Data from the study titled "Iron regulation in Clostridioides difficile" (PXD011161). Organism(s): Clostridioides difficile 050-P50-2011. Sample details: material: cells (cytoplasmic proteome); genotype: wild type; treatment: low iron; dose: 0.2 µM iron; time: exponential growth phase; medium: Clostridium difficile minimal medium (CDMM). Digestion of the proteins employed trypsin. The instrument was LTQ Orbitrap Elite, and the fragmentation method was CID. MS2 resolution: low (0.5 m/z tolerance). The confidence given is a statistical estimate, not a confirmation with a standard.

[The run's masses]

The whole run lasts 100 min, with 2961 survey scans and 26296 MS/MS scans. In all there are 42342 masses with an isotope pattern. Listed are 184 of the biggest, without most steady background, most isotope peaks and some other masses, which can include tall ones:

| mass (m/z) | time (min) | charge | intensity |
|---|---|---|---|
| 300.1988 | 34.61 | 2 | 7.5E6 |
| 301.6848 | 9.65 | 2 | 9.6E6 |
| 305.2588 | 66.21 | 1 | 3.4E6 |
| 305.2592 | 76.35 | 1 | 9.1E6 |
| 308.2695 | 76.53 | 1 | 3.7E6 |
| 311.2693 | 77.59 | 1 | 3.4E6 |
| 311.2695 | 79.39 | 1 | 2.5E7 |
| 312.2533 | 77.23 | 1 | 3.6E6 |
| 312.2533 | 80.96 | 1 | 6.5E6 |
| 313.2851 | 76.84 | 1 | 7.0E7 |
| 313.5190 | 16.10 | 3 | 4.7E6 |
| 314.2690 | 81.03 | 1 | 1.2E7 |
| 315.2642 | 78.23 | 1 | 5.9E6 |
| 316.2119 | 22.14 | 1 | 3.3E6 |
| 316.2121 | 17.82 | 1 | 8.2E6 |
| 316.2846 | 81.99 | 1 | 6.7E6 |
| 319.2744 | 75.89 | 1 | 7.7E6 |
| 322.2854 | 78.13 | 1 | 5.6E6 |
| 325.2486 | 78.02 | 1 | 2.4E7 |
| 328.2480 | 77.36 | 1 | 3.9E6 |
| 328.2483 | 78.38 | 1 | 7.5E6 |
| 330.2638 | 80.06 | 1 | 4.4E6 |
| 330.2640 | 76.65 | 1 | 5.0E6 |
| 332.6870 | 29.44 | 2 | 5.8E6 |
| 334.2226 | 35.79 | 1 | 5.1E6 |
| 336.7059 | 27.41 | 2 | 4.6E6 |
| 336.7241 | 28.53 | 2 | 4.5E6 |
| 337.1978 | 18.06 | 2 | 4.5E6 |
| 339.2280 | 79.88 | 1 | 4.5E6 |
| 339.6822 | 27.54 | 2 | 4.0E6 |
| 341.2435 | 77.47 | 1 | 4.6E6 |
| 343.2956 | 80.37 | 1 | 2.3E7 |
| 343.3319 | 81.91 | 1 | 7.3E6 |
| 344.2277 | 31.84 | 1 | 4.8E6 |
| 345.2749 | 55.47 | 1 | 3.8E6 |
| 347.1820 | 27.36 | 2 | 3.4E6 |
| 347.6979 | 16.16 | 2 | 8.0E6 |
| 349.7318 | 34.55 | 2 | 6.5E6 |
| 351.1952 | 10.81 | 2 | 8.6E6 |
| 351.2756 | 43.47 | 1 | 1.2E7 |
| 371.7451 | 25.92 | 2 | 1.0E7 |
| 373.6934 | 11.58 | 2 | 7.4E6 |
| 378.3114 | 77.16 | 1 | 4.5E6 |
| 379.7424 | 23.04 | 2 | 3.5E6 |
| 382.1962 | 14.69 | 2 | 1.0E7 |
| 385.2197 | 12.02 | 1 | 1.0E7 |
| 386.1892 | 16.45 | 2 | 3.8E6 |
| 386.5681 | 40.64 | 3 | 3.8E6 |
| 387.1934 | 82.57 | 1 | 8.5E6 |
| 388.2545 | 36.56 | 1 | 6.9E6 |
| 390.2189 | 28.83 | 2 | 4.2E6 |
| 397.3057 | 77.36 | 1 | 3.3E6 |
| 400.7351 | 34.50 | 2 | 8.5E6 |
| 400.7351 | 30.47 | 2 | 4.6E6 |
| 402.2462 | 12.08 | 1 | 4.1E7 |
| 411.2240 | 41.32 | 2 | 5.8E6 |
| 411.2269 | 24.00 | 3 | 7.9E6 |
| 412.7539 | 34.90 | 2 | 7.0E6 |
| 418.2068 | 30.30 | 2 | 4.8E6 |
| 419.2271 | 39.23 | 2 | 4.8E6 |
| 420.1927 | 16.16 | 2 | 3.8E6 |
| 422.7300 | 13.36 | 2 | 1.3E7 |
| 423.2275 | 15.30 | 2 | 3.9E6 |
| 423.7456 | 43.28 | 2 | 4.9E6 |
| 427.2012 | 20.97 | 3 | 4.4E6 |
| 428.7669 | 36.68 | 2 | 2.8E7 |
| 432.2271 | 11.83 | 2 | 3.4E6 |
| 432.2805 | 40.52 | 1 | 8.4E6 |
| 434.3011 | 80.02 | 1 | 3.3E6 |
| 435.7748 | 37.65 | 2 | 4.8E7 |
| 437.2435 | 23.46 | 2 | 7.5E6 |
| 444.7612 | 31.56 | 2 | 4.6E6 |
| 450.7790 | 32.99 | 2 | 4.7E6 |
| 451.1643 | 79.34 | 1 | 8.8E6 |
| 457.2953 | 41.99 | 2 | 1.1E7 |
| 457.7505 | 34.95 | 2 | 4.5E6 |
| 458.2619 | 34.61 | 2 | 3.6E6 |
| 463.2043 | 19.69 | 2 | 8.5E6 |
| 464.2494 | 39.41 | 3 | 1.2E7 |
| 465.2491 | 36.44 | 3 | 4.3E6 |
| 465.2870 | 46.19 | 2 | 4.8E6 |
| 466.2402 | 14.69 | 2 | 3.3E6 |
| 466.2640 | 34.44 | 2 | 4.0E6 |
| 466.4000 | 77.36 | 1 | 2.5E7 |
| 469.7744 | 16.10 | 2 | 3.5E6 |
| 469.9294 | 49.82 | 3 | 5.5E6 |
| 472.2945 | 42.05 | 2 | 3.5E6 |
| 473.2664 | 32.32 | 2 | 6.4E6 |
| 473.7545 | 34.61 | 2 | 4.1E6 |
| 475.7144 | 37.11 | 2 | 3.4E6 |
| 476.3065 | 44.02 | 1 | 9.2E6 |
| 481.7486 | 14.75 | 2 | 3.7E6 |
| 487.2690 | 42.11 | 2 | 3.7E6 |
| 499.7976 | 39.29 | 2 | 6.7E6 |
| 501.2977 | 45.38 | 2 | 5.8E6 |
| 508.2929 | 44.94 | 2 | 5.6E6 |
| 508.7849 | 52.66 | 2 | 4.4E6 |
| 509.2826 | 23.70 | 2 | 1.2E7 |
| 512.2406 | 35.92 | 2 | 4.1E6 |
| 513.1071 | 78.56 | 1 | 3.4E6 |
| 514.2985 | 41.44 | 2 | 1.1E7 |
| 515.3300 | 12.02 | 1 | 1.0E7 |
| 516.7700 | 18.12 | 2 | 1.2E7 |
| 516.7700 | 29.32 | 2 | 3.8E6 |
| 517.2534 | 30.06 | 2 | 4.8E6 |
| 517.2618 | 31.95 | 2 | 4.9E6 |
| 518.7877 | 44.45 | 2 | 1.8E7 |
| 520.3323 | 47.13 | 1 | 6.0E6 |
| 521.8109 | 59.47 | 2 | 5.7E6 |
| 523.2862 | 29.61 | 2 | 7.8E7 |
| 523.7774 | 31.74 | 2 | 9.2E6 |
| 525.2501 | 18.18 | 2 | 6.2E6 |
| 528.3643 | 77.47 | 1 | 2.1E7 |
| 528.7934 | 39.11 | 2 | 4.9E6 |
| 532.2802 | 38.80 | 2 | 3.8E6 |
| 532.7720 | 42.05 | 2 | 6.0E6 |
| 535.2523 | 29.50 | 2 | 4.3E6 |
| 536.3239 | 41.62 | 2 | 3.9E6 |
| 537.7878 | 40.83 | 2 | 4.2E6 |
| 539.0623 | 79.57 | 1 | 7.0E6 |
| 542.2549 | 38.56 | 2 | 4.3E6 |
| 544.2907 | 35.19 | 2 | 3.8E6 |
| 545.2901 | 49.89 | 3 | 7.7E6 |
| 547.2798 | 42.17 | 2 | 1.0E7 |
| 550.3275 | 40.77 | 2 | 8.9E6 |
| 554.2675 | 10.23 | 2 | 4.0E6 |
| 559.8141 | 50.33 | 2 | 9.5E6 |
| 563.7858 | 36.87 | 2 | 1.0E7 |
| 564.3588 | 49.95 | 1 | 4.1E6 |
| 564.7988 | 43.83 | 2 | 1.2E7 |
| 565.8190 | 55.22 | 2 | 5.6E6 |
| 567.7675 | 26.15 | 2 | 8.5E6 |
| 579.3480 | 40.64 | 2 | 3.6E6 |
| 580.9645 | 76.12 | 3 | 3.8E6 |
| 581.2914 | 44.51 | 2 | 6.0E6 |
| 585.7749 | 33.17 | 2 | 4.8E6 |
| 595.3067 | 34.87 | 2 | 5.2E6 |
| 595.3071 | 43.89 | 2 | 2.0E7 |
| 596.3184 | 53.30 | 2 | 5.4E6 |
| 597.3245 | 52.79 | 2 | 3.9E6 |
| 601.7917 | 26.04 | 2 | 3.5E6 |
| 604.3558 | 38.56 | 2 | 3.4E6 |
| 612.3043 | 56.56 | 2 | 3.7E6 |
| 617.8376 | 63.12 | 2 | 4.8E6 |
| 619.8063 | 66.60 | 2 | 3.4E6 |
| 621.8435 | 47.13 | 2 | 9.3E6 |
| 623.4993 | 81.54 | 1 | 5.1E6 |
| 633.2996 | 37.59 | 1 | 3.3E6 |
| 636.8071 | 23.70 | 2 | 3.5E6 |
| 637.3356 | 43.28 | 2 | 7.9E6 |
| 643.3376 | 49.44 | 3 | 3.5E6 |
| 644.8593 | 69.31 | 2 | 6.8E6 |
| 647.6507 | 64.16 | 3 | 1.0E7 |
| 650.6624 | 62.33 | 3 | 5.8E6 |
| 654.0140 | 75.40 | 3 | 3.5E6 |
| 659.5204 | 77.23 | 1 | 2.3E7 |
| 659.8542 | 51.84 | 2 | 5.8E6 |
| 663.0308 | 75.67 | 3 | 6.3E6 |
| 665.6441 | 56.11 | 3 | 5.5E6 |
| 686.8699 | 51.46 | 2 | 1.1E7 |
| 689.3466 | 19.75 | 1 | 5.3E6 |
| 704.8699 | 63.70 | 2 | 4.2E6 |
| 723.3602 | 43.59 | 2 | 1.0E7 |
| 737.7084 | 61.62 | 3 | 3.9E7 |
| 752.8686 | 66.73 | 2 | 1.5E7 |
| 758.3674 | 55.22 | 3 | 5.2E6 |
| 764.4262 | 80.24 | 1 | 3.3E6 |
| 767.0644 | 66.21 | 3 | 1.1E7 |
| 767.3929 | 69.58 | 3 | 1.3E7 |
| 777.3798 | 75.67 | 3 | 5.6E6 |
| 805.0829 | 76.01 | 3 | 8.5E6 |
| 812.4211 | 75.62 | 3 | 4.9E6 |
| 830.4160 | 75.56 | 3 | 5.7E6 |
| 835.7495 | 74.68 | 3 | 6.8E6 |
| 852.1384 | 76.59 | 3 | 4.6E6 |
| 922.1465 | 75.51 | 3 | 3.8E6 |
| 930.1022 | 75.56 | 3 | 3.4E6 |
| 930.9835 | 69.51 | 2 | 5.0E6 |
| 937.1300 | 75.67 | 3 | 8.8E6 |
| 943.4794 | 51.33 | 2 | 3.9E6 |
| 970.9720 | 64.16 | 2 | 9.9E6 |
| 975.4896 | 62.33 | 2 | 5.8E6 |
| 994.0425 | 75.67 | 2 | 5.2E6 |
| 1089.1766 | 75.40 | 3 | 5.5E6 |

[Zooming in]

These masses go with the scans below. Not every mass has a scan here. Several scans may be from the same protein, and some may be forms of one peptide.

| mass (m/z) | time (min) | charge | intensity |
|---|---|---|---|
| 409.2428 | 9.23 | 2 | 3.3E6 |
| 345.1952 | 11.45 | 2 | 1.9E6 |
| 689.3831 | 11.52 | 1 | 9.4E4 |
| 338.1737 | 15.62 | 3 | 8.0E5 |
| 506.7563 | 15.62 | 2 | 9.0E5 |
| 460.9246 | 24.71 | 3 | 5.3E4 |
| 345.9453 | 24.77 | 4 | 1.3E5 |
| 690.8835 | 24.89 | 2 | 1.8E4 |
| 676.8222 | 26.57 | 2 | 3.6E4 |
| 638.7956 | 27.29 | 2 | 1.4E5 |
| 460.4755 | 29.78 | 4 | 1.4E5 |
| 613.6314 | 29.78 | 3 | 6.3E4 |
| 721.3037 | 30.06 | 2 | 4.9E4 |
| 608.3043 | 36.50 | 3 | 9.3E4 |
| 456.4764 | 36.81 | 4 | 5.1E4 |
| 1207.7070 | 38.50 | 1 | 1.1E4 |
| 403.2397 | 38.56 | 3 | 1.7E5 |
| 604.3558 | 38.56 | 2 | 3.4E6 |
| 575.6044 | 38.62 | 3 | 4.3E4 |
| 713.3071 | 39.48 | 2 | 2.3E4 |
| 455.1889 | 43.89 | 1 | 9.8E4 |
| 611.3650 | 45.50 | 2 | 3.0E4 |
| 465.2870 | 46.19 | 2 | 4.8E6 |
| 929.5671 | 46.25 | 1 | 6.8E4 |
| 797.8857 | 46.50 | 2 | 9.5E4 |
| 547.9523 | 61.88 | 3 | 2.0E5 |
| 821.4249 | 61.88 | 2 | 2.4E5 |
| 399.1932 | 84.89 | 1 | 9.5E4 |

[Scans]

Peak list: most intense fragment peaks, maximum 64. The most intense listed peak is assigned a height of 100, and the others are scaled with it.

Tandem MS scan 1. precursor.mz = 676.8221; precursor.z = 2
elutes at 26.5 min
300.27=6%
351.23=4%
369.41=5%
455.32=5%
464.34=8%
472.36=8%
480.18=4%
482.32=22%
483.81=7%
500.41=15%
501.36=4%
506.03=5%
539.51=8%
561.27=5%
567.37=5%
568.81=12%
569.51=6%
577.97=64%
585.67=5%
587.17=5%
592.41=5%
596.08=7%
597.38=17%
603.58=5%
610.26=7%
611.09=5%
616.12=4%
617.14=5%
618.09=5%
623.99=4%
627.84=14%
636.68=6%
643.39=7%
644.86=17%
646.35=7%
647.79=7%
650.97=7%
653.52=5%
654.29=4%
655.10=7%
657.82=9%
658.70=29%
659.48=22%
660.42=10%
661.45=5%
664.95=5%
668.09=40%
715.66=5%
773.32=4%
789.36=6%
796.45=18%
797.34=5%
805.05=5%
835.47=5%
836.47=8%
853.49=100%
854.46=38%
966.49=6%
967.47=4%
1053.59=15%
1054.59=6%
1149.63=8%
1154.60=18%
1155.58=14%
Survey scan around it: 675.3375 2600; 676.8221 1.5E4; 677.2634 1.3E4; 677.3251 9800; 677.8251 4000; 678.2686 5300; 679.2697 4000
Peak annotations: {"351.23": "y3 +M(ox)GK", "480.18": "y4 +E", "567.37": "y5 +S", "796.45": "y7 +DN", "853.49": "y8 +G", "966.49": "y9 +I", "483.81": "y9^2", "1053.59": "y10 +S", "1154.60": "y11 +T", "577.97": "y11^2", "300.27": "b3 +VVT", "500.41": "b5 +SI", "1149.63": "b11", "835.47": "y8-18", "836.47": "y8-17", "568.81": "y11-18^2", "369.41": "b4-18", "482.32": "b5-18", "539.51": "b6-18", "472.36": "a5", "668.09": "prec-18^2", "501.36": "b5+i", "797.34": "y7+i", "854.46": "y8+i", "967.47": "y9+i", "1054.59": "y10+i", "1155.58": "y11+i"}
Top candidate: VVTSIGDNSEM(ox)GK, probability 0.99
Source protein: P-type Ca(2+) transporter (BN1095_260025, A0A069A961)

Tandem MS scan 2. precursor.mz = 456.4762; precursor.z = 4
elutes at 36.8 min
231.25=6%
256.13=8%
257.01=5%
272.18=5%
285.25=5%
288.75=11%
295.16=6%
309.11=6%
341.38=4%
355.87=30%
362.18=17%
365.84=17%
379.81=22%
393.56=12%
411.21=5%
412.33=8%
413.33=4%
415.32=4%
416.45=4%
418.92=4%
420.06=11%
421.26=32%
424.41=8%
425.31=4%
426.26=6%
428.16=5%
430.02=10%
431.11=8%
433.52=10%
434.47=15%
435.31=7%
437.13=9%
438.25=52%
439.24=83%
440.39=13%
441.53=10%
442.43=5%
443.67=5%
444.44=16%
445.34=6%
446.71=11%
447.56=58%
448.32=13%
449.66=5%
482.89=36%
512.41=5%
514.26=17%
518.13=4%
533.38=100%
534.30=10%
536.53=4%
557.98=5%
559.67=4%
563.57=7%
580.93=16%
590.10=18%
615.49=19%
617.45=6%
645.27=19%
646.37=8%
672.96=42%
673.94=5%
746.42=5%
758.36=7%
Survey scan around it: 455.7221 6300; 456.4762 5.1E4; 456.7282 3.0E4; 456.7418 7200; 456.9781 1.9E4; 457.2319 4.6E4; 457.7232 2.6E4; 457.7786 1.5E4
Peak annotations: {"362.18": "y3 +SKK", "288.75": "y5^2 +DV", "482.89": "y9^2", "533.38": "y10^2 +T", "590.10": "y11^2 +L", "514.26": "b4", "645.27": "b5 +M", "758.36": "b6 +L", "379.81": "b6^2", "615.49": "b11-18^2", "672.96": "b12-18^2", "646.37": "b5+i"}
Top candidate: IREDMLTGESDDVSKK, probability 0.98
Source protein: P-type Ca(2+) transporter (BN1095_260025, A0A069A961)

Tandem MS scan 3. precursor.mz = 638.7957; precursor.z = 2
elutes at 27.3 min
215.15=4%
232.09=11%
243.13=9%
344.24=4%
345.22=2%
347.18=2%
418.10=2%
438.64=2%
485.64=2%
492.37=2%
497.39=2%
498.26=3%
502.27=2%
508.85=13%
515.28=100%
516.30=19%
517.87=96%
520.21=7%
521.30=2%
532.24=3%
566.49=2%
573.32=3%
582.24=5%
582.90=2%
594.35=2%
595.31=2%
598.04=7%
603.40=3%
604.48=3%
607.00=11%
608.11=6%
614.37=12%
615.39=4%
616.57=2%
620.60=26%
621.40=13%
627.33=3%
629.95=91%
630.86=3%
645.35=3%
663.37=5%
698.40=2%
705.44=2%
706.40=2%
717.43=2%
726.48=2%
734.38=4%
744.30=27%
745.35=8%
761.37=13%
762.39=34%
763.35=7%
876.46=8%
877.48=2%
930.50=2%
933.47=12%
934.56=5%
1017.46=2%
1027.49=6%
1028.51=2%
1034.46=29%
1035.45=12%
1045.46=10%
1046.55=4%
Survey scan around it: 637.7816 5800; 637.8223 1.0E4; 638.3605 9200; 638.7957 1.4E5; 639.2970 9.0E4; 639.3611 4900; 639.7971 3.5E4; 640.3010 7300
Peak annotations: {"232.09": "y2 +GR", "347.18": "y3 +D", "418.10": "y4 +A", "515.28": "y5 +P", "614.37": "y6 +V", "761.37": "y7 +M(ox)", "876.46": "y8 +D", "933.47": "y9 +G", "1034.46": "y10 +T", "517.87": "y10^2", "582.24": "y11^2 +E", "243.13": "b2 +IE", "344.24": "b3 +T", "663.37": "b6 +GDM(ox)", "762.39": "b7 +V", "930.50": "b9 +PA", "1045.46": "b10 +D", "508.85": "y10-18^2", "645.35": "b6-18", "1027.49": "b10-18", "734.38": "a7", "744.30": "b7-18 or y7-17", "629.95": "prec-18^2", "615.39": "y6+i", "763.35": "b7+i", "877.48": "y8+i", "934.56": "y9+i", "1028.51": "b10-18+i", "1035.45": "y10+i", "1046.55": "b10+i"}
Top candidate: IETGDM(ox)VPADGR, probability 0.99
Source protein: P-type Ca(2+) transporter (BN1095_260025, A0A069A961)

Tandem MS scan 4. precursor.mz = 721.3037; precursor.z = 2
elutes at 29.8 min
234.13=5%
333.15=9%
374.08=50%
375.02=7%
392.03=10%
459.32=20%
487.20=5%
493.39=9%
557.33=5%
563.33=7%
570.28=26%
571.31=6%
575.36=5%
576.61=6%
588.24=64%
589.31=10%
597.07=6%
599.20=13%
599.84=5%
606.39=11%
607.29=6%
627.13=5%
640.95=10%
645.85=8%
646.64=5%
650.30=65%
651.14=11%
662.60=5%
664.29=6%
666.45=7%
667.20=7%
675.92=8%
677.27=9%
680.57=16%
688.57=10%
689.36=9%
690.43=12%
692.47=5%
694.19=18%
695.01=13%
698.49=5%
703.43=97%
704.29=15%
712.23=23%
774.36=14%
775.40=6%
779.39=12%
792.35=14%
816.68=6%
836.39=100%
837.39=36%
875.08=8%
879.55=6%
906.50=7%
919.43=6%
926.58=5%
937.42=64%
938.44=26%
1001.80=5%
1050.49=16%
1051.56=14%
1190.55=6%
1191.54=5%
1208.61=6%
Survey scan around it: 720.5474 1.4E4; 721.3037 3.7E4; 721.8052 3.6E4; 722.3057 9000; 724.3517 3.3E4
Peak annotations: {"234.13": "y2 +SK", "333.15": "y3 +V", "563.33": "y5 +DD", "650.30": "y6 +S", "779.39": "y7 +E", "836.39": "y8 +G", "937.42": "y9 +T", "1050.49": "y10 +L", "599.20": "y11^2 +M(ox)", "392.03": "b3 +EDM(ox)", "606.39": "b5 +LT", "792.35": "b7 +GE", "1208.61": "b11", "919.43": "y9-18", "374.08": "b3-18", "487.20": "b4-18", "588.24": "b5-18", "774.36": "b7-18", "1190.55": "b11-18", "712.23": "prec-18^2", "375.02": "b3-18+i", "589.31": "b5-18+i", "651.14": "y6+i", "775.40": "b7-18+i", "837.39": "y8+i", "938.44": "y9+i", "1051.56": "y10+i", "1191.54": "b11-18+i"}
Top candidate: EDM(ox)LTGESDDVSK, probability 0.99
Source protein: P-type Ca(2+) transporter (BN1095_260025, A0A069A961)

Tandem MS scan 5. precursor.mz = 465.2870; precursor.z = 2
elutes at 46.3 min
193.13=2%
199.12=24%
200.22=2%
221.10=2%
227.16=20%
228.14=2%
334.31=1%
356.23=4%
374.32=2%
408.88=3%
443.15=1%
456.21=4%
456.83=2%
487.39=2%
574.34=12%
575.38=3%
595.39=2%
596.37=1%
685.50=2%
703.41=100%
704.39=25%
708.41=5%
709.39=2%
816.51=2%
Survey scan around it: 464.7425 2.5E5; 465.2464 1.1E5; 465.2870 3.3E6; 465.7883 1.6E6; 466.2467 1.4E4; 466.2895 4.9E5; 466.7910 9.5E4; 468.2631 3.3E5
Peak annotations: {"374.32": "y3 +NLK", "487.39": "y4 +I", "574.34": "y5 +S", "703.41": "y6 +E", "816.51": "y7 +I", "408.88": "y7^2", "227.16": "b2 +LI", "199.12": "a2", "456.21": "prec-18^2", "575.38": "y5+i", "704.39": "y6+i"}
Top candidate: LIESINLK, probability 0.99
Source protein: P-type Ca(2+) transporter (BN1095_260025, A0A069A961)

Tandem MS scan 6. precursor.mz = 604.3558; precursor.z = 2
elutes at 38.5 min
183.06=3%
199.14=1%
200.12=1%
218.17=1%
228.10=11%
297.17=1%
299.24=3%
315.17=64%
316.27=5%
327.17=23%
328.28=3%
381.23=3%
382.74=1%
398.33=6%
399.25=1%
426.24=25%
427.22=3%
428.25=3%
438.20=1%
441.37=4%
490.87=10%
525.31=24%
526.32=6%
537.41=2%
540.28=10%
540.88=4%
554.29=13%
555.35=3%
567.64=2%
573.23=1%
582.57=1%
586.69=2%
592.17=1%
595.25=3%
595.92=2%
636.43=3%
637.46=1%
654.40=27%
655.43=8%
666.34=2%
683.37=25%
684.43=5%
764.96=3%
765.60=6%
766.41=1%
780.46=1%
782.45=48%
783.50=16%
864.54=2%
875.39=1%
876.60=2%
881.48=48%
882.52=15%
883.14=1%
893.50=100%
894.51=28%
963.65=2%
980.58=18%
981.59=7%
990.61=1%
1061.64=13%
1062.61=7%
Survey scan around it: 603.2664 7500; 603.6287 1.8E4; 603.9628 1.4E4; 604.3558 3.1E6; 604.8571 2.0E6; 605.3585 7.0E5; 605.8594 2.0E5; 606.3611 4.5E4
Peak annotations: {"218.17": "y2 +AK", "315.17": "y3 +P", "428.25": "y4 +I", "525.31": "y5 +P", "654.40": "y6 +E", "782.45": "y7 +Q", "881.48": "y8 +V", "441.37": "y8^2", "980.58": "y9 +V", "490.87": "y9^2", "540.28": "y10^2 +V", "228.10": "b3 +GAV", "327.17": "b4 +V", "426.24": "b5 +V", "554.29": "b6 +Q", "683.37": "b7 +E", "893.50": "b9 +PI", "636.43": "y6-18", "864.54": "y8-17", "963.65": "y9-17", "537.41": "b6-17", "666.34": "b7-17", "299.24": "a4", "398.33": "a5", "1061.64": "b11 or y10-18", "595.25": "prec-18^2", "427.22": "b5+i", "555.35": "b6+i", "637.46": "y6-18+i", "684.43": "b7+i", "783.50": "y7+i", "882.52": "y8+i", "894.51": "b9+i", "981.59": "y9+i"}
Top candidate: GAVVVQEPIPAK, probability 0.99
Source protein: P-type Ca(2+) transporter (BN1095_260025, A0A069A961)

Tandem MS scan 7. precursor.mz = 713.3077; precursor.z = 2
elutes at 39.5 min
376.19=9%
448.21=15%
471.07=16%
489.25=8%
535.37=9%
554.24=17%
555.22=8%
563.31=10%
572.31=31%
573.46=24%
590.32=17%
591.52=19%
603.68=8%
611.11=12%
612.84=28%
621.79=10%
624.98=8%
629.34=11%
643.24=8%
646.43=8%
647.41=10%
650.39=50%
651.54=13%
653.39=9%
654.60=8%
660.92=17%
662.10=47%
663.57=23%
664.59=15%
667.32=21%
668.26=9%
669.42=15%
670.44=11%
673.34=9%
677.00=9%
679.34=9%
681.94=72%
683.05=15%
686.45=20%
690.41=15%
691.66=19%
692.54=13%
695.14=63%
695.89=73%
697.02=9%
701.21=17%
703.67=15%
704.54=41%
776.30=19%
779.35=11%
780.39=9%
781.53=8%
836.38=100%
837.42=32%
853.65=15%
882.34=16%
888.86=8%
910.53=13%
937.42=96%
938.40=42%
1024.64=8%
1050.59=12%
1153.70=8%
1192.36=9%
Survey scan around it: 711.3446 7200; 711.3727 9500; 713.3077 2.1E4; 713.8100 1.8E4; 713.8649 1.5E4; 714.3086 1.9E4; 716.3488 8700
Against scan 4, the neutral mass is about 15.99 Da lighter. Recurring here: scan 4's y5, y6, y7, y8, y9 and y10. Shifted by that mass, divided by the ion's charge: scan 4's b3 to 376.19, b5 to 590.32, b7 to 776.30, y11^2 to 591.52.
Peak annotations: {"448.21": "y4", "563.31": "y5 +D", "650.39": "y6 +S", "779.35": "y7 +E", "836.38": "y8 +G", "937.42": "y9 +T", "1050.59": "y10 +L", "591.52": "y11^2 +M", "376.19": "b3 +EDM", "489.25": "b4 +L", "590.32": "b5 +T", "647.41": "b6 +G", "776.30": "b7 +E", "572.31": "b5-18", "629.34": "b6-18", "704.54": "prec-18^2", "651.54": "y6+i", "837.42": "y8+i", "938.40": "y9+i"}
Top candidate: EDMLTGESDDVSK, probability 0.99
Source protein: P-type Ca(2+) transporter (BN1095_260025, A0A069A961)

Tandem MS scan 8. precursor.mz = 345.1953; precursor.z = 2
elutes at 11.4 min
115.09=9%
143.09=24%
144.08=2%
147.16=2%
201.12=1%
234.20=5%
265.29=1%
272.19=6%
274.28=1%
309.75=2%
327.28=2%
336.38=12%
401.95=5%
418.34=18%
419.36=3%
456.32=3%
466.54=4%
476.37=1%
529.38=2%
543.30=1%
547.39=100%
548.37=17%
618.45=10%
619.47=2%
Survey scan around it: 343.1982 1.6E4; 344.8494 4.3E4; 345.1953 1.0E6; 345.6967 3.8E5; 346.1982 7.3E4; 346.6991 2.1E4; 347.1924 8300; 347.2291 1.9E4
Peak annotations: {"147.16": "y1 +K", "234.20": "y2 +S", "418.34": "y4 +AL", "547.39": "y5 +E", "618.45": "y6 +A", "309.75": "y6^2", "143.09": "b2 +AA", "272.19": "b3 +E", "456.32": "b5 +AL", "543.30": "b6 +S", "529.38": "y5-18", "115.09": "a2", "336.38": "prec-18^2", "419.36": "y4+i", "548.37": "y5+i", "619.47": "y6+i"}
Top candidate: AAEALSK, probability 0.90
Source protein: P-type Ca(2+) transporter (BN1095_260025, A0A069A961)

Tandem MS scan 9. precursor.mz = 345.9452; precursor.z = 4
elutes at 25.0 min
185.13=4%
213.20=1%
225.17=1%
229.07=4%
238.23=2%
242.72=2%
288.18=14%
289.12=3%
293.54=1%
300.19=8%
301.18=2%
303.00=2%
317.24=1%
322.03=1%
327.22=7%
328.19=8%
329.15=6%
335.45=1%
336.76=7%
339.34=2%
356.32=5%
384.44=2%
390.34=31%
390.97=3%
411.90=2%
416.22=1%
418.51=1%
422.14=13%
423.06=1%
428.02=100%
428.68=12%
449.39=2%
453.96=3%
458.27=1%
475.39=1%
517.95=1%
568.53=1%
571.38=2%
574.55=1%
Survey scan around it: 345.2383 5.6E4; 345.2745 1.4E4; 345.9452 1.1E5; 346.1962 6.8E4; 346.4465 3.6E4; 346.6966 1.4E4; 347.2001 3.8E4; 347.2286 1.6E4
Peak annotations: {"356.32": "y6^2", "449.39": "y8^2 +GE", "390.34": "y10^3 +RD", "428.02": "y11^3 +L", "242.72": "b4^2", "453.96": "b8^2", "422.14": "y11-18^3"}
Top candidate: VLRDGEVHQISK, probability 0.99
Source protein: P-type Ca(2+) transporter (BN1095_260025, A0A069A961)

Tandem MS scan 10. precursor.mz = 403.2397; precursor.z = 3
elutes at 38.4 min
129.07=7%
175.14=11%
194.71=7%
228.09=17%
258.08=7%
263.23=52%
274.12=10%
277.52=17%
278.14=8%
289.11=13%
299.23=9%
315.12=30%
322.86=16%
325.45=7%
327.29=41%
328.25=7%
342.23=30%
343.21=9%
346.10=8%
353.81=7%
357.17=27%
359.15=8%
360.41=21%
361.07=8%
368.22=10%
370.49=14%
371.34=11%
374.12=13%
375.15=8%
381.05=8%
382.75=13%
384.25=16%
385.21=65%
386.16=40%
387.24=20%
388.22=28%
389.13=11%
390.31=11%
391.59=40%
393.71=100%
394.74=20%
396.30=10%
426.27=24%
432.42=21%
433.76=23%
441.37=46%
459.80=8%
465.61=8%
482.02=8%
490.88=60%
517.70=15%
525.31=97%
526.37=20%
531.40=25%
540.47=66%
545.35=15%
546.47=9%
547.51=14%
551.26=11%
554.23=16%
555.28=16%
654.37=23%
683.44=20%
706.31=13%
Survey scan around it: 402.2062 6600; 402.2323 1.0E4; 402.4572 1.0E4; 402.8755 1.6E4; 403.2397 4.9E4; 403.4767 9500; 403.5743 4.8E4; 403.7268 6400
The same neutral mass as scan 6, in a different charge state and at about the same time. Shared peaks include scan 6's b6, b7, y3, y5, y6, y8^2, y9^2 and y10^2.
Peak annotations: {"315.12": "y3 +PAK", "525.31": "y5 +PI", "263.23": "y5^2", "654.37": "y6 +E", "391.59": "y7^2 +Q", "441.37": "y8^2 +V", "490.88": "y9^2 +V", "540.47": "y10^2 +V", "228.09": "b3 +GAV", "327.29": "b4 +V", "426.27": "b5 +V", "554.23": "b6 +Q", "683.44": "b7 +E", "342.23": "b7^2", "299.23": "a4", "531.40": "b11^2 or y10-18^2", "526.37": "y5+i"}
Top candidate: GAVVVQEPIPAK, probability 0.99
Source protein: P-type Ca(2+) transporter (BN1095_260025, A0A069A961)

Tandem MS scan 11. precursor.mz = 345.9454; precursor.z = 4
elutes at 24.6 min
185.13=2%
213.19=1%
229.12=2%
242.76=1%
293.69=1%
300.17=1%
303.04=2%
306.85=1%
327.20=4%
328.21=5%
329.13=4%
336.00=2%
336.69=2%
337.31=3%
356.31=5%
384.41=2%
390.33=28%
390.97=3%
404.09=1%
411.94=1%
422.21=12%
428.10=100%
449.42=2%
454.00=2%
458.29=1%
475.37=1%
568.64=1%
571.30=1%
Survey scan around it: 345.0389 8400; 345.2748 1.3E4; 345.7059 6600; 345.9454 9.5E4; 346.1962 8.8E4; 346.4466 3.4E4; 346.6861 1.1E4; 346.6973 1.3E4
Same precursor as scan 9 and at about the same time. Recurring here: scan 9's b8^2, y6^2, y8^2, y10^3 and y11^3.
Peak annotations: {"356.31": "y6^2", "449.42": "y8^2 +GE", "390.33": "y10^3 +RD", "428.10": "y11^3 +L", "454.00": "b8^2", "422.21": "y11-18^3"}
Top candidate: VLRDGEVHQISK, probability 0.99
Source protein: P-type Ca(2+) transporter (BN1095_260025, A0A069A961)

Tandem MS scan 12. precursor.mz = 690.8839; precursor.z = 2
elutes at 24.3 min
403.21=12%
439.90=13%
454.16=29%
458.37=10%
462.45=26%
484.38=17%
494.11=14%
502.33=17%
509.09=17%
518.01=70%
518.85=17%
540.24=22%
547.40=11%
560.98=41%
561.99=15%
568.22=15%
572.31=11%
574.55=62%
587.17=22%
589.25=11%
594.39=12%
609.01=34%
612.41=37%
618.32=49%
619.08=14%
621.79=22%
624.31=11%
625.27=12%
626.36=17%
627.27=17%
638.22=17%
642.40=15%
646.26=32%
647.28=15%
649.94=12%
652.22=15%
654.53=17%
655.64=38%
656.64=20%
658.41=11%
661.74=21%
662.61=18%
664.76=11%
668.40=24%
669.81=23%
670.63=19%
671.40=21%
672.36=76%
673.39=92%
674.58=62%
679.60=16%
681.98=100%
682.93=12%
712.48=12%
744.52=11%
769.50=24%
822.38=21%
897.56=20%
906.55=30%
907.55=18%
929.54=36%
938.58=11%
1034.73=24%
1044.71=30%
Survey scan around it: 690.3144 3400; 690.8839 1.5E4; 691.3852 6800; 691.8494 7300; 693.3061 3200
Peak annotations: {"612.41": "y5", "897.56": "y8 +GEV", "484.38": "b4", "769.50": "b7 +GEV", "906.55": "b8 +H", "1034.73": "b9 +Q", "518.01": "b9^2", "574.55": "b10^2 +I", "594.39": "y5-18", "681.98": "prec-18^2", "907.55": "b8+i"}
Top candidate: VLRDGEVHQISK, probability 0.95
Source protein: P-type Ca(2+) transporter (BN1095_260025, A0A069A961)

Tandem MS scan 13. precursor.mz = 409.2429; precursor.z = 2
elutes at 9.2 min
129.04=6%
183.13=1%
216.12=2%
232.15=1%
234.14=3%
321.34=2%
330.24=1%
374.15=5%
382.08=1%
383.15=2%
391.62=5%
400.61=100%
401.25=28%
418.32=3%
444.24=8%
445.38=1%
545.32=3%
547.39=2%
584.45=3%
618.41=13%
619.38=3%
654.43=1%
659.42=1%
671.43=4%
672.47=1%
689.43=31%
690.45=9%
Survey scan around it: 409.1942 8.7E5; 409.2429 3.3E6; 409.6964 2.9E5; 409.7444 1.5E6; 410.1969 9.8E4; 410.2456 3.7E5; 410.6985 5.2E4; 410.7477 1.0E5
Relative to scan 8, the neutral mass is about 128.10 Da heavier. Shared peaks include scan 8's y2, y4 and y6. Moved by the same mass: scan 8's b5 to 584.45 (b6 here).
Peak annotations: {"234.14": "y2 +SK", "418.32": "y4 +AL", "618.41": "y6 +AE", "689.43": "y7 +A", "584.45": "b6", "183.13": "b2-17", "400.61": "prec-18^2", "619.38": "y6+i", "690.45": "y7+i"}
Top candidate: KAAEALSK, probability 0.99
Source protein: P-type Ca(2+) transporter (BN1095_260025, A0A069A961)

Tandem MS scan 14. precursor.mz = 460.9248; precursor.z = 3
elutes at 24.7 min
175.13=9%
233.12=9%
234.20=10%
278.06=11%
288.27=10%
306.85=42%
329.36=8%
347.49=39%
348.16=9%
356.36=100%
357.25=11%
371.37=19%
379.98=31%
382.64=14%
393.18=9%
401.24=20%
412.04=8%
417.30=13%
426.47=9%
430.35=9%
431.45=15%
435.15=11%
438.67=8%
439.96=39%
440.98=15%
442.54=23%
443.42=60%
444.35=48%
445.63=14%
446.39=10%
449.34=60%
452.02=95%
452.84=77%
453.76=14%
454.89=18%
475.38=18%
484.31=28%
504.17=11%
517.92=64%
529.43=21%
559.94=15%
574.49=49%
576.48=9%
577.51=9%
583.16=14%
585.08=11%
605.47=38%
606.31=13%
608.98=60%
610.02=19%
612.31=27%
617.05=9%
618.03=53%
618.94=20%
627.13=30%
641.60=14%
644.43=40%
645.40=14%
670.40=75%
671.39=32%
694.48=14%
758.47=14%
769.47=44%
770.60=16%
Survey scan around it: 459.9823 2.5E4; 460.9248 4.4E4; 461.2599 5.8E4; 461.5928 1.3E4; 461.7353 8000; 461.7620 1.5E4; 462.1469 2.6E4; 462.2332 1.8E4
The same neutral mass as scan 12, in a different charge state and at about the same time. The peaks in common include that scan's b4, b7, b9^2, b10^2 and y5.
Peak annotations: {"234.20": "y2 +SK", "475.38": "y4 +QI", "612.31": "y5 +H", "306.85": "y5^2", "356.36": "y6^2 +V", "449.34": "y8^2 +GE", "585.08": "y10^2 +RD", "641.60": "y11^2 +L", "484.31": "b4", "670.40": "b6 +GE", "769.47": "b7 +V", "517.92": "b9^2 +HQ", "574.49": "b10^2 +I", "618.03": "b11^2 +S", "329.36": "y3-18", "671.39": "b6+i", "770.60": "b7+i"}
Top candidate: VLRDGEVHQISK, probability 0.99
Source protein: P-type Ca(2+) transporter (BN1095_260025, A0A069A961)

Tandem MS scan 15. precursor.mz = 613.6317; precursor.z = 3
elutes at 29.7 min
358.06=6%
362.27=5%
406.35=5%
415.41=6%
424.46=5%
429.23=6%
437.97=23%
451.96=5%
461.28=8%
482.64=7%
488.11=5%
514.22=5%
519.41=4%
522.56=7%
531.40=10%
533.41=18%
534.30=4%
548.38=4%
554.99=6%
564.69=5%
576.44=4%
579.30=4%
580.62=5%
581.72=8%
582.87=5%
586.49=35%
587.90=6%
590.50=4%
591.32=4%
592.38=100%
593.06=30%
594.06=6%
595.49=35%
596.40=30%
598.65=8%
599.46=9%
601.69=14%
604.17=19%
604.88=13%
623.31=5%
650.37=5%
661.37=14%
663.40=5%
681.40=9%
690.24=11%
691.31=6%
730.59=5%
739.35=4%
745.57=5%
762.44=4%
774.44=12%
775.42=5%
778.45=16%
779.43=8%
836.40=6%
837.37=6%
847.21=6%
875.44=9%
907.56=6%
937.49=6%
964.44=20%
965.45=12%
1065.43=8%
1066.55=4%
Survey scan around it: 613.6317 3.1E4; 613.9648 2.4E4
Compared with scan 2, the neutral mass is about 16.00 Da heavier. The peaks in common include scan 2's b4, y3 and y10^2. Moved by the same mass: scan 2's b5 to 661.37.
Peak annotations: {"362.27": "y3 +SKK", "461.28": "y4 +V", "576.44": "y5 +D", "778.45": "y7 +SD", "907.56": "y8 +E", "964.44": "y9 +G", "1065.43": "y10 +T", "533.41": "y10^2", "663.40": "y12^2 +M(ox)L", "514.22": "b4", "661.37": "b5 +M(ox)", "875.44": "b7 +LT", "531.40": "b9^2 +GE", "690.24": "b12^2 +SDD", "739.35": "b13^2 +V", "779.43": "y7+i", "965.45": "y9+i", "1066.55": "y10+i"}
Top candidate: IREDM(ox)LTGESDDVSKK, probability 0.99
Source protein: P-type Ca(2+) transporter (BN1095_260025, A0A069A961)

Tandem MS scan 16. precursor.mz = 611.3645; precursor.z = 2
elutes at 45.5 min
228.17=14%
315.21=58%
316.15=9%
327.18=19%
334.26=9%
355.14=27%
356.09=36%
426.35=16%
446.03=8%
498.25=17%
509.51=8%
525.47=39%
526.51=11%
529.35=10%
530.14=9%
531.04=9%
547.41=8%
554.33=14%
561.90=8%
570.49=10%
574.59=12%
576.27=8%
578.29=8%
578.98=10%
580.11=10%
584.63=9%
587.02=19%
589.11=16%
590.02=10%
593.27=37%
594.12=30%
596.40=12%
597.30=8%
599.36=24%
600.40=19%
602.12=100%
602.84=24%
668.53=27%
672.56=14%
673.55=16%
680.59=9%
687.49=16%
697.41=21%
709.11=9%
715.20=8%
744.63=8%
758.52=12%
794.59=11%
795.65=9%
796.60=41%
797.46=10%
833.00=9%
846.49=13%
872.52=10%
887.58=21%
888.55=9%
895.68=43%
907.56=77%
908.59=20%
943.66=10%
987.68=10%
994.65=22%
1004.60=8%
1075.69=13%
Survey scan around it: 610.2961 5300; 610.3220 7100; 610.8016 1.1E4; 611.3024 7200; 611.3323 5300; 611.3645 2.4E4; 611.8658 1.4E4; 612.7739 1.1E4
Compared with scan 10, this peptide measures about 14.02 Da heavier. The peaks in common include scan 10's b3, b4, b5, b6, y3 and y5. Shifted by that mass, divided by the ion's charge: scan 10's b7 to 697.41, y6 to 668.53, y10^2 to 547.41.
Peak annotations: {"315.21": "y3 +PAK", "525.47": "y5 +PI", "668.53": "y6 +E(me)", "796.60": "y7 +Q", "895.68": "y8 +V", "994.65": "y9 +V", "547.41": "y10^2 +V", "228.17": "b3 +GAV", "327.18": "b4 +V", "426.35": "b5 +V", "554.33": "b6 +Q", "697.41": "b7 +E(me)", "794.59": "b8 +P", "907.56": "b9 +I", "1004.60": "b10 +P", "1075.69": "b11 +A", "987.68": "b10-17", "602.12": "prec-18^2", "526.51": "y5+i", "797.46": "y7+i", "908.59": "b9+i"}
Top candidate: GAVVVQE(me)PIPAK, probability 0.90
Source protein: P-type Ca(2+) transporter (BN1095_260025, A0A069A961)

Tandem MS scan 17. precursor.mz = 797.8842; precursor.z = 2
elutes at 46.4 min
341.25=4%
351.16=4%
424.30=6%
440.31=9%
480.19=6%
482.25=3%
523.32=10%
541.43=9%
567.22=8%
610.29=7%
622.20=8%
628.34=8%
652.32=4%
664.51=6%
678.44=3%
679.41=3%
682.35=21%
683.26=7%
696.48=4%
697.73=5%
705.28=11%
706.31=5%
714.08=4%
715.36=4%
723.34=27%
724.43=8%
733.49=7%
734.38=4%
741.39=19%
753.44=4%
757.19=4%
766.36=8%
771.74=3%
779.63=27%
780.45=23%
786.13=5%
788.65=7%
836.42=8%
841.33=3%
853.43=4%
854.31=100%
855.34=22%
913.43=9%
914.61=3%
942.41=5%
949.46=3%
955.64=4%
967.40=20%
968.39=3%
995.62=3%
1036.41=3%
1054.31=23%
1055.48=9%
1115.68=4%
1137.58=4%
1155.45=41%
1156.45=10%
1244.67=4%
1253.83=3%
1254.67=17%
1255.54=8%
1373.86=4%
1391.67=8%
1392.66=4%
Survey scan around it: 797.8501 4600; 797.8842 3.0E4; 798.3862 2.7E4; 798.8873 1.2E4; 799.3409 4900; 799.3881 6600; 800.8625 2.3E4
Compared with scan 1, this peptide measures about 242.12 Da heavier. Recurring here: that scan's y3, y4 and y5. Shifted by that mass: that scan's b11 to 1391.67 (b14 here).
Peak annotations: {"351.16": "y3 +M(ox)GK", "480.19": "y4 +E", "567.22": "y5 +S", "682.35": "y6 +N(deam)", "854.31": "y8 +GD", "967.40": "y9 +I", "1054.31": "y10 +S", "1155.45": "y11 +T", "1254.67": "y12 +V", "341.25": "b4", "440.31": "b5 +V", "541.43": "b6 +T", "628.34": "b7 +S", "741.39": "b8 +I", "913.43": "b10 +GD", "1115.68": "b12 +N(deam)S", "1244.67": "b13 +E", "1391.67": "b14 +M(ox)", "949.46": "y9-18", "1036.41": "y10-18", "523.32": "b6-18", "610.29": "b7-18", "723.34": "b8-18", "683.26": "y6+i", "724.43": "b8-18+i", "855.34": "y8+i", "914.61": "b10+i", "968.39": "y9+i", "1055.48": "y10+i", "1156.45": "y11+i", "1255.54": "y12+i", "1392.66": "b14+i"}
Top candidate: GALVVTSIGDN(deam)SEM(ox)GK, probability 0.98
Source protein: P-type Ca(2+) transporter (BN1095_260025, A0A069A961)

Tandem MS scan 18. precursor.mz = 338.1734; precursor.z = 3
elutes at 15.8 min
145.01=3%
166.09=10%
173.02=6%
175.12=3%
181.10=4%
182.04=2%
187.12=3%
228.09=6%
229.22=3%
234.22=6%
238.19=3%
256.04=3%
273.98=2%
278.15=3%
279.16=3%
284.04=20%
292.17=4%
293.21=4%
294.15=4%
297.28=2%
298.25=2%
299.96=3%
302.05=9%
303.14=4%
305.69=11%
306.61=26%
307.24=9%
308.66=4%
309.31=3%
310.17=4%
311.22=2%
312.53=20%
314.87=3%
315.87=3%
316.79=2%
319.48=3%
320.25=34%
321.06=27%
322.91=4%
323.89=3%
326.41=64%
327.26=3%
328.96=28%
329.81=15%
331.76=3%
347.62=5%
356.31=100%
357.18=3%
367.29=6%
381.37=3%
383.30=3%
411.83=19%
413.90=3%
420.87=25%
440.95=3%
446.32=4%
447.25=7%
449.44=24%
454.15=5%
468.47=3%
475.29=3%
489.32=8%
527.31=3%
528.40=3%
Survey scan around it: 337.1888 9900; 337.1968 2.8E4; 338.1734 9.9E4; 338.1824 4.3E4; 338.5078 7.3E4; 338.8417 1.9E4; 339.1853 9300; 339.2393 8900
Relative to scan 14, this peptide measures about 368.25 Da lighter. Shared peaks include that scan's y2, y4, y5^2, y6^2 and y8^2. Shifted by that mass: that scan's b6 to 302.05 (b3 here).
Peak annotations: {"234.22": "y2 +SK", "475.29": "y4 +QI", "306.61": "y5^2 +H", "356.31": "y6^2 +V", "420.87": "y7^2 +E", "449.44": "y8^2 +G", "173.02": "b2 +DG", "302.05": "b3 +E", "411.83": "y7-18^2", "284.04": "b3-18"}
Top candidate: DGEVHQISK, probability 0.99
Source protein: P-type Ca(2+) transporter (BN1095_260025, A0A069A961)

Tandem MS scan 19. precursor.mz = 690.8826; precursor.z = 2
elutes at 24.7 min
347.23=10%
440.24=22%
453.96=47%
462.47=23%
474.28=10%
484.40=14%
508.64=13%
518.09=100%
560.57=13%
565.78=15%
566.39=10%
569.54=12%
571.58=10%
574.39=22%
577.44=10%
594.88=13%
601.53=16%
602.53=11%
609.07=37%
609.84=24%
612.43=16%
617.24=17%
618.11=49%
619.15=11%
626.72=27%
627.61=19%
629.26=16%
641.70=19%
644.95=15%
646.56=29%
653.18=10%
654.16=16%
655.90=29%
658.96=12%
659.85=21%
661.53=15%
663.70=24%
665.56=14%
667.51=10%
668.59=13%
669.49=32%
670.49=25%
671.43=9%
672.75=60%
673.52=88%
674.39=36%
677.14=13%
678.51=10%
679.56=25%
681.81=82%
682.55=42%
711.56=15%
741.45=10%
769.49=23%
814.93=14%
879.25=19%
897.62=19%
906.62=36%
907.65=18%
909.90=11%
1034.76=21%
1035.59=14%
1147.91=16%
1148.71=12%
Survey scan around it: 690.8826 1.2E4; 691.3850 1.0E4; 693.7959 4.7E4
Same neutral mass as scan 14, in a different charge state and at about the same time. Recurring here: that scan's b4, b7, b9^2, b11^2, y5 and y11^2.
Peak annotations: {"612.43": "y5", "711.56": "y6 +V", "897.62": "y8 +GE", "641.70": "y11^2 +LRD", "484.40": "b4", "769.49": "b7 +GEV", "906.62": "b8 +H", "453.96": "b8^2", "1034.76": "b9 +Q", "518.09": "b9^2", "618.11": "b11^2 +IS", "681.81": "prec-18^2", "907.65": "b8+i", "1035.59": "b9+i"}
Top candidate: VLRDGEVHQISK, probability 0.99
Source protein: P-type Ca(2+) transporter (BN1095_260025, A0A069A961)

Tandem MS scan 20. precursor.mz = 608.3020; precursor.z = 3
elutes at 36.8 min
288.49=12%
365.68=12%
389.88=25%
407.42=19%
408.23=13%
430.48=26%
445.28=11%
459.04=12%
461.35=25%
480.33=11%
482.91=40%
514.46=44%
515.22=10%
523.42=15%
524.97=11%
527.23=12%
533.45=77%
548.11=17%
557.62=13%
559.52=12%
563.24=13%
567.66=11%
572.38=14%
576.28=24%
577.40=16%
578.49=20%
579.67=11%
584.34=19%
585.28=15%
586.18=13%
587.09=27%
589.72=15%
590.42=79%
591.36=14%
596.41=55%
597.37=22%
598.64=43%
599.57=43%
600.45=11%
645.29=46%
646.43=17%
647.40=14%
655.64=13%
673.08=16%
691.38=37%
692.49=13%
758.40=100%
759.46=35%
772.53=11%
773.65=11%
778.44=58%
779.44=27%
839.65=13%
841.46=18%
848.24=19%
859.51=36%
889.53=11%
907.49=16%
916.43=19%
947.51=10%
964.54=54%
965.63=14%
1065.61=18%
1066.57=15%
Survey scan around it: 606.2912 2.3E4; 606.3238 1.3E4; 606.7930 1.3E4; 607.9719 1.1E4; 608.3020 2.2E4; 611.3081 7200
The same neutral mass as scan 2, at another charge and at about the same time. Recurring here: scan 2's b5, b6, y9^2 and y10^2.
Peak annotations: {"461.35": "y4", "576.28": "y5 +D", "691.38": "y6 +D", "778.44": "y7 +S", "389.88": "y7^2", "907.49": "y8 +E", "964.54": "y9 +G", "482.91": "y9^2", "1065.61": "y10 +T", "533.45": "y10^2", "655.64": "y12^2 +ML", "645.29": "b5", "758.40": "b6 +L", "859.51": "b7 +T", "430.48": "b7^2", "916.43": "b8 +G", "459.04": "b8^2", "523.42": "b9^2 +E", "841.46": "b7-18", "514.46": "b9-18^2 or b4", "646.43": "b5+i", "692.49": "y6+i", "759.46": "b6+i", "779.44": "y7+i", "965.63": "y9+i", "1066.57": "y10+i"}
Top candidate: IREDMLTGESDDVSKK, probability 0.99
Source protein: P-type Ca(2+) transporter (BN1095_260025, A0A069A961)

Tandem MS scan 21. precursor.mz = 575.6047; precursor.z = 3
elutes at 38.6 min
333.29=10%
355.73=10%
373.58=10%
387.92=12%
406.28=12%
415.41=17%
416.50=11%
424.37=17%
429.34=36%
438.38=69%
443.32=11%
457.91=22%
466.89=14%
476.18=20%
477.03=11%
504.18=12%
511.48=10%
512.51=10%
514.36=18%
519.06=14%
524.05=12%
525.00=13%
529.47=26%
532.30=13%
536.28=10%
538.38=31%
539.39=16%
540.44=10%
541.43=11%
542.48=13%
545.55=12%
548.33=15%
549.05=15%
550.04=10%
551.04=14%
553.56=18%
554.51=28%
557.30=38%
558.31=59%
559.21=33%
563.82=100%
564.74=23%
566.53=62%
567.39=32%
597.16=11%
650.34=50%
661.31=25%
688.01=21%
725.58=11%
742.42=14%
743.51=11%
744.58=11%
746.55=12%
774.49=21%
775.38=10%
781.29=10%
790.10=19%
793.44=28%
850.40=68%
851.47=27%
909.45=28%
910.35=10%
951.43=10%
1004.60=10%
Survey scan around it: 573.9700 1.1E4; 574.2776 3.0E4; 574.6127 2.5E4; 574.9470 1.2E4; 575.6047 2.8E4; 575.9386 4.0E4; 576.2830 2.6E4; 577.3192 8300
Compared with scan 15, this peptide measures about 114.08 Da lighter. Recurring here: scan 15's b4 and b5. Shifted by that mass, divided by the ion's charge: that scan's y8 to 793.44 (y7 here), y9 to 850.40 (y8 here), y10 to 951.43 (y9 here), y10^2 to 476.18 (y9^2 here).
Peak annotations: {"333.29": "y3 +VSK", "650.34": "y6 +SDD", "793.44": "y7 +E(me)", "850.40": "y8 +G", "951.43": "y9 +T", "476.18": "y9^2", "514.36": "b4", "661.31": "b5 +M(ox)", "774.49": "b6 +L", "387.92": "b6^2", "438.38": "b7^2 +T", "466.89": "b8^2 +G", "538.38": "b9^2 +E(me)", "746.55": "b13^2", "790.10": "b14^2 +S", "429.34": "b7-18^2", "775.38": "b6+i", "851.47": "y8+i"}
Top candidate: IREDM(ox)LTGE(me)SDDVSK, probability 0.90
Source protein: P-type Ca(2+) transporter (BN1095_260025, A0A069A961)

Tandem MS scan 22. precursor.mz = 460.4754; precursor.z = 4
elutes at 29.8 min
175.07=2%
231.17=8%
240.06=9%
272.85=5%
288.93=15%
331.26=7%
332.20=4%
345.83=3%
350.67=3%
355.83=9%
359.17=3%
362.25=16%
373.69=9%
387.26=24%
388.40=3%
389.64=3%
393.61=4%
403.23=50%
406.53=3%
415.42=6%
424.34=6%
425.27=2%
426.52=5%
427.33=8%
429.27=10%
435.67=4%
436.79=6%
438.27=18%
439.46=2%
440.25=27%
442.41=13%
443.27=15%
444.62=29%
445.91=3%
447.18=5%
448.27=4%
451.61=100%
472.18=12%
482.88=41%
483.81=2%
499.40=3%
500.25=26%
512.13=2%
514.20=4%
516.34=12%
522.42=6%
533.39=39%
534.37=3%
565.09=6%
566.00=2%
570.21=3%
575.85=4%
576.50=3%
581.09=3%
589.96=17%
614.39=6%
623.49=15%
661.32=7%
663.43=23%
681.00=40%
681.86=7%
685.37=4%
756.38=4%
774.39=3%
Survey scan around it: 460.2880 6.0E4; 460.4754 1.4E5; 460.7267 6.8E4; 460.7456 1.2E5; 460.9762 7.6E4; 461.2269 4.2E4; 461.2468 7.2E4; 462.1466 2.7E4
Same neutral mass as scan 15, in a different charge state and at about the same time. Shared peaks include scan 15's b4, b5, y3, y10^2 and y12^2.
Peak annotations: {"362.25": "y3 +SKK", "231.17": "y4^2 +V", "288.93": "y5^2 +D", "482.88": "y9^2", "533.39": "y10^2 +T", "589.96": "y11^2 +L", "663.43": "y12^2 +M(ox)", "514.20": "b4", "661.32": "b5 +M(ox)", "774.39": "b6 +L", "438.27": "b7^2 +T", "443.27": "y4-18", "756.38": "b6-18", "623.49": "b11-18^2", "681.00": "b12-18^2"}
Top candidate: IREDM(ox)LTGESDDVSKK, probability 0.99
Source protein: P-type Ca(2+) transporter (BN1095_260025, A0A069A961)

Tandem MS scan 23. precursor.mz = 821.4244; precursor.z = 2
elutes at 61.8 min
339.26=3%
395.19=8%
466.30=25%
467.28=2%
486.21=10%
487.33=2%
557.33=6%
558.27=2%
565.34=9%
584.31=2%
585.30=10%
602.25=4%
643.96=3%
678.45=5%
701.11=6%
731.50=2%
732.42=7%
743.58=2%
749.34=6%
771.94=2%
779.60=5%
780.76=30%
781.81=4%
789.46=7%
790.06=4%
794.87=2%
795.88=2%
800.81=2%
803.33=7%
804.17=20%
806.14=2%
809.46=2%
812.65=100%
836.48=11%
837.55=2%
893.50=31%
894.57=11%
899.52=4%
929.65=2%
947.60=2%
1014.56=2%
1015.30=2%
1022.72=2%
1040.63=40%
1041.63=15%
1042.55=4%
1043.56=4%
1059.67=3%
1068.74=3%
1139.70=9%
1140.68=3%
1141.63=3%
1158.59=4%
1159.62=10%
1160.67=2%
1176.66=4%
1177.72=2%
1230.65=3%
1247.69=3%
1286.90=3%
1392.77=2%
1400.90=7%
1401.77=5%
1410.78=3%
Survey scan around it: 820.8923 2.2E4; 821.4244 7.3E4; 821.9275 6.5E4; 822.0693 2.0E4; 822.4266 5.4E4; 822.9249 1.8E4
Peak annotations: {"395.19": "y3 +YGR", "466.30": "y4 +A", "565.34": "y5 +V", "678.45": "y6 +L", "779.60": "y7 +T", "836.48": "y8 +G", "893.50": "y9 +G", "1040.63": "y10 +F", "1139.70": "y11 +V", "643.96": "y12^2 +M(ox)", "1400.90": "y13 +N", "602.25": "b5", "749.34": "b6 +F", "1176.66": "b11", "1247.69": "b12 +A", "1410.78": "b13 +Y", "1022.72": "y10-18", "339.26": "b3-17", "486.21": "b4-17", "584.31": "b5-18", "585.30": "b5-17", "731.50": "b6-18", "732.42": "b6-17", "789.46": "b7-17", "1059.67": "b10-18", "1158.59": "b11-18", "1159.62": "b11-17", "1230.65": "b12-17", "1392.77": "b13-18", "812.65": "prec-18^2", "467.28": "y4+i", "487.33": "b4-17+i", "837.55": "y8+i", "894.57": "y9+i", "1041.63": "y10+i", "1140.68": "y11+i", "1160.67": "b11-17+i", "1177.72": "b11+i", "1401.77": "y13+i"}
Top candidate: QINM(ox)VFGGTLVAYGR, probability 0.99
Source protein: P-type Ca(2+) transporter (BN1095_260025, A0A069A961)

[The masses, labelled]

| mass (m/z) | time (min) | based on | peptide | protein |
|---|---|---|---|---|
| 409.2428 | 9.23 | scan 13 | KAAEALSK | P-type Ca(2+) transporter (A0A069A961) |
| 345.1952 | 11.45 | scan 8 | AAEALSK | P-type Ca(2+) transporter (A0A069A961) |
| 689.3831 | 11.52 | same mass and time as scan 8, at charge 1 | AAEALSK | P-type Ca(2+) transporter (A0A069A961) |
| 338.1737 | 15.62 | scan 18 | DGEVHQISK | P-type Ca(2+) transporter (A0A069A961) |
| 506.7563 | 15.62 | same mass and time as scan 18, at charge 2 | DGEVHQISK | P-type Ca(2+) transporter (A0A069A961) |
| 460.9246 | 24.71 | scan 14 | VLRDGEVHQISK | P-type Ca(2+) transporter (A0A069A961) |
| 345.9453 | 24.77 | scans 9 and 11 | VLRDGEVHQISK | P-type Ca(2+) transporter (A0A069A961) |
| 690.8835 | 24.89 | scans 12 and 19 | VLRDGEVHQISK | P-type Ca(2+) transporter (A0A069A961) |
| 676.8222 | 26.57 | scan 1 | VVTSIGDNSEM(ox)GK | P-type Ca(2+) transporter (A0A069A961) |
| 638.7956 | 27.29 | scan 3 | IETGDM(ox)VPADGR | P-type Ca(2+) transporter (A0A069A961) |
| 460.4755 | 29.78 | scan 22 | IREDM(ox)LTGESDDVSKK | P-type Ca(2+) transporter (A0A069A961) |
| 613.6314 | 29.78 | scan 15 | IREDM(ox)LTGESDDVSKK | P-type Ca(2+) transporter (A0A069A961) |
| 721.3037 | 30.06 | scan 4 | EDM(ox)LTGESDDVSK | P-type Ca(2+) transporter (A0A069A961) |
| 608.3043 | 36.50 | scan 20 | IREDMLTGESDDVSKK | P-type Ca(2+) transporter (A0A069A961) |
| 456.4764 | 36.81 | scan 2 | IREDMLTGESDDVSKK | P-type Ca(2+) transporter (A0A069A961) |
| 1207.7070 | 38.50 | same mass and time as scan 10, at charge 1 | GAVVVQEPIPAK | P-type Ca(2+) transporter (A0A069A961) |
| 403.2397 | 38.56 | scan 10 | GAVVVQEPIPAK | P-type Ca(2+) transporter (A0A069A961) |
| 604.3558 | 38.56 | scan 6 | GAVVVQEPIPAK | P-type Ca(2+) transporter (A0A069A961) |
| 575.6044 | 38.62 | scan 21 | IREDM(ox)LTGE(me)SDDVSK | P-type Ca(2+) transporter (A0A069A961) |
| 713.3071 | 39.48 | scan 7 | EDMLTGESDDVSK | P-type Ca(2+) transporter (A0A069A961) |
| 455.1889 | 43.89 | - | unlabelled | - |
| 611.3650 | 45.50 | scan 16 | GAVVVQE(me)PIPAK | P-type Ca(2+) transporter (A0A069A961) |
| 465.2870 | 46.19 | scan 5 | LIESINLK | P-type Ca(2+) transporter (A0A069A961) |
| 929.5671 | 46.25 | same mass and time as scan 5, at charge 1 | LIESINLK | P-type Ca(2+) transporter (A0A069A961) |
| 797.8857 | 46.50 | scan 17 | GALVVTSIGDN(deam)SEM(ox)GK | P-type Ca(2+) transporter (A0A069A961) |
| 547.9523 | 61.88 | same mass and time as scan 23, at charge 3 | QINM(ox)VFGGTLVAYGR | P-type Ca(2+) transporter (A0A069A961) |
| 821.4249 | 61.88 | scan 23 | QINM(ox)VFGGTLVAYGR | P-type Ca(2+) transporter (A0A069A961) |
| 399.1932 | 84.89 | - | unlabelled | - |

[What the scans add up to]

- Scans 1, 2, 3, 4, 5, 6, 7, 8, 9, 10, 11, 12, 13, 14, 15, 16, 17, 18, 19, 20, 21, 22 and 23: 13 peptides of P-type Ca(2+) transporter (BN1095_260025, A0A069A961). These scans cover residues 113-120, 129-140, 151-186 and 200-242 of its 923 residues.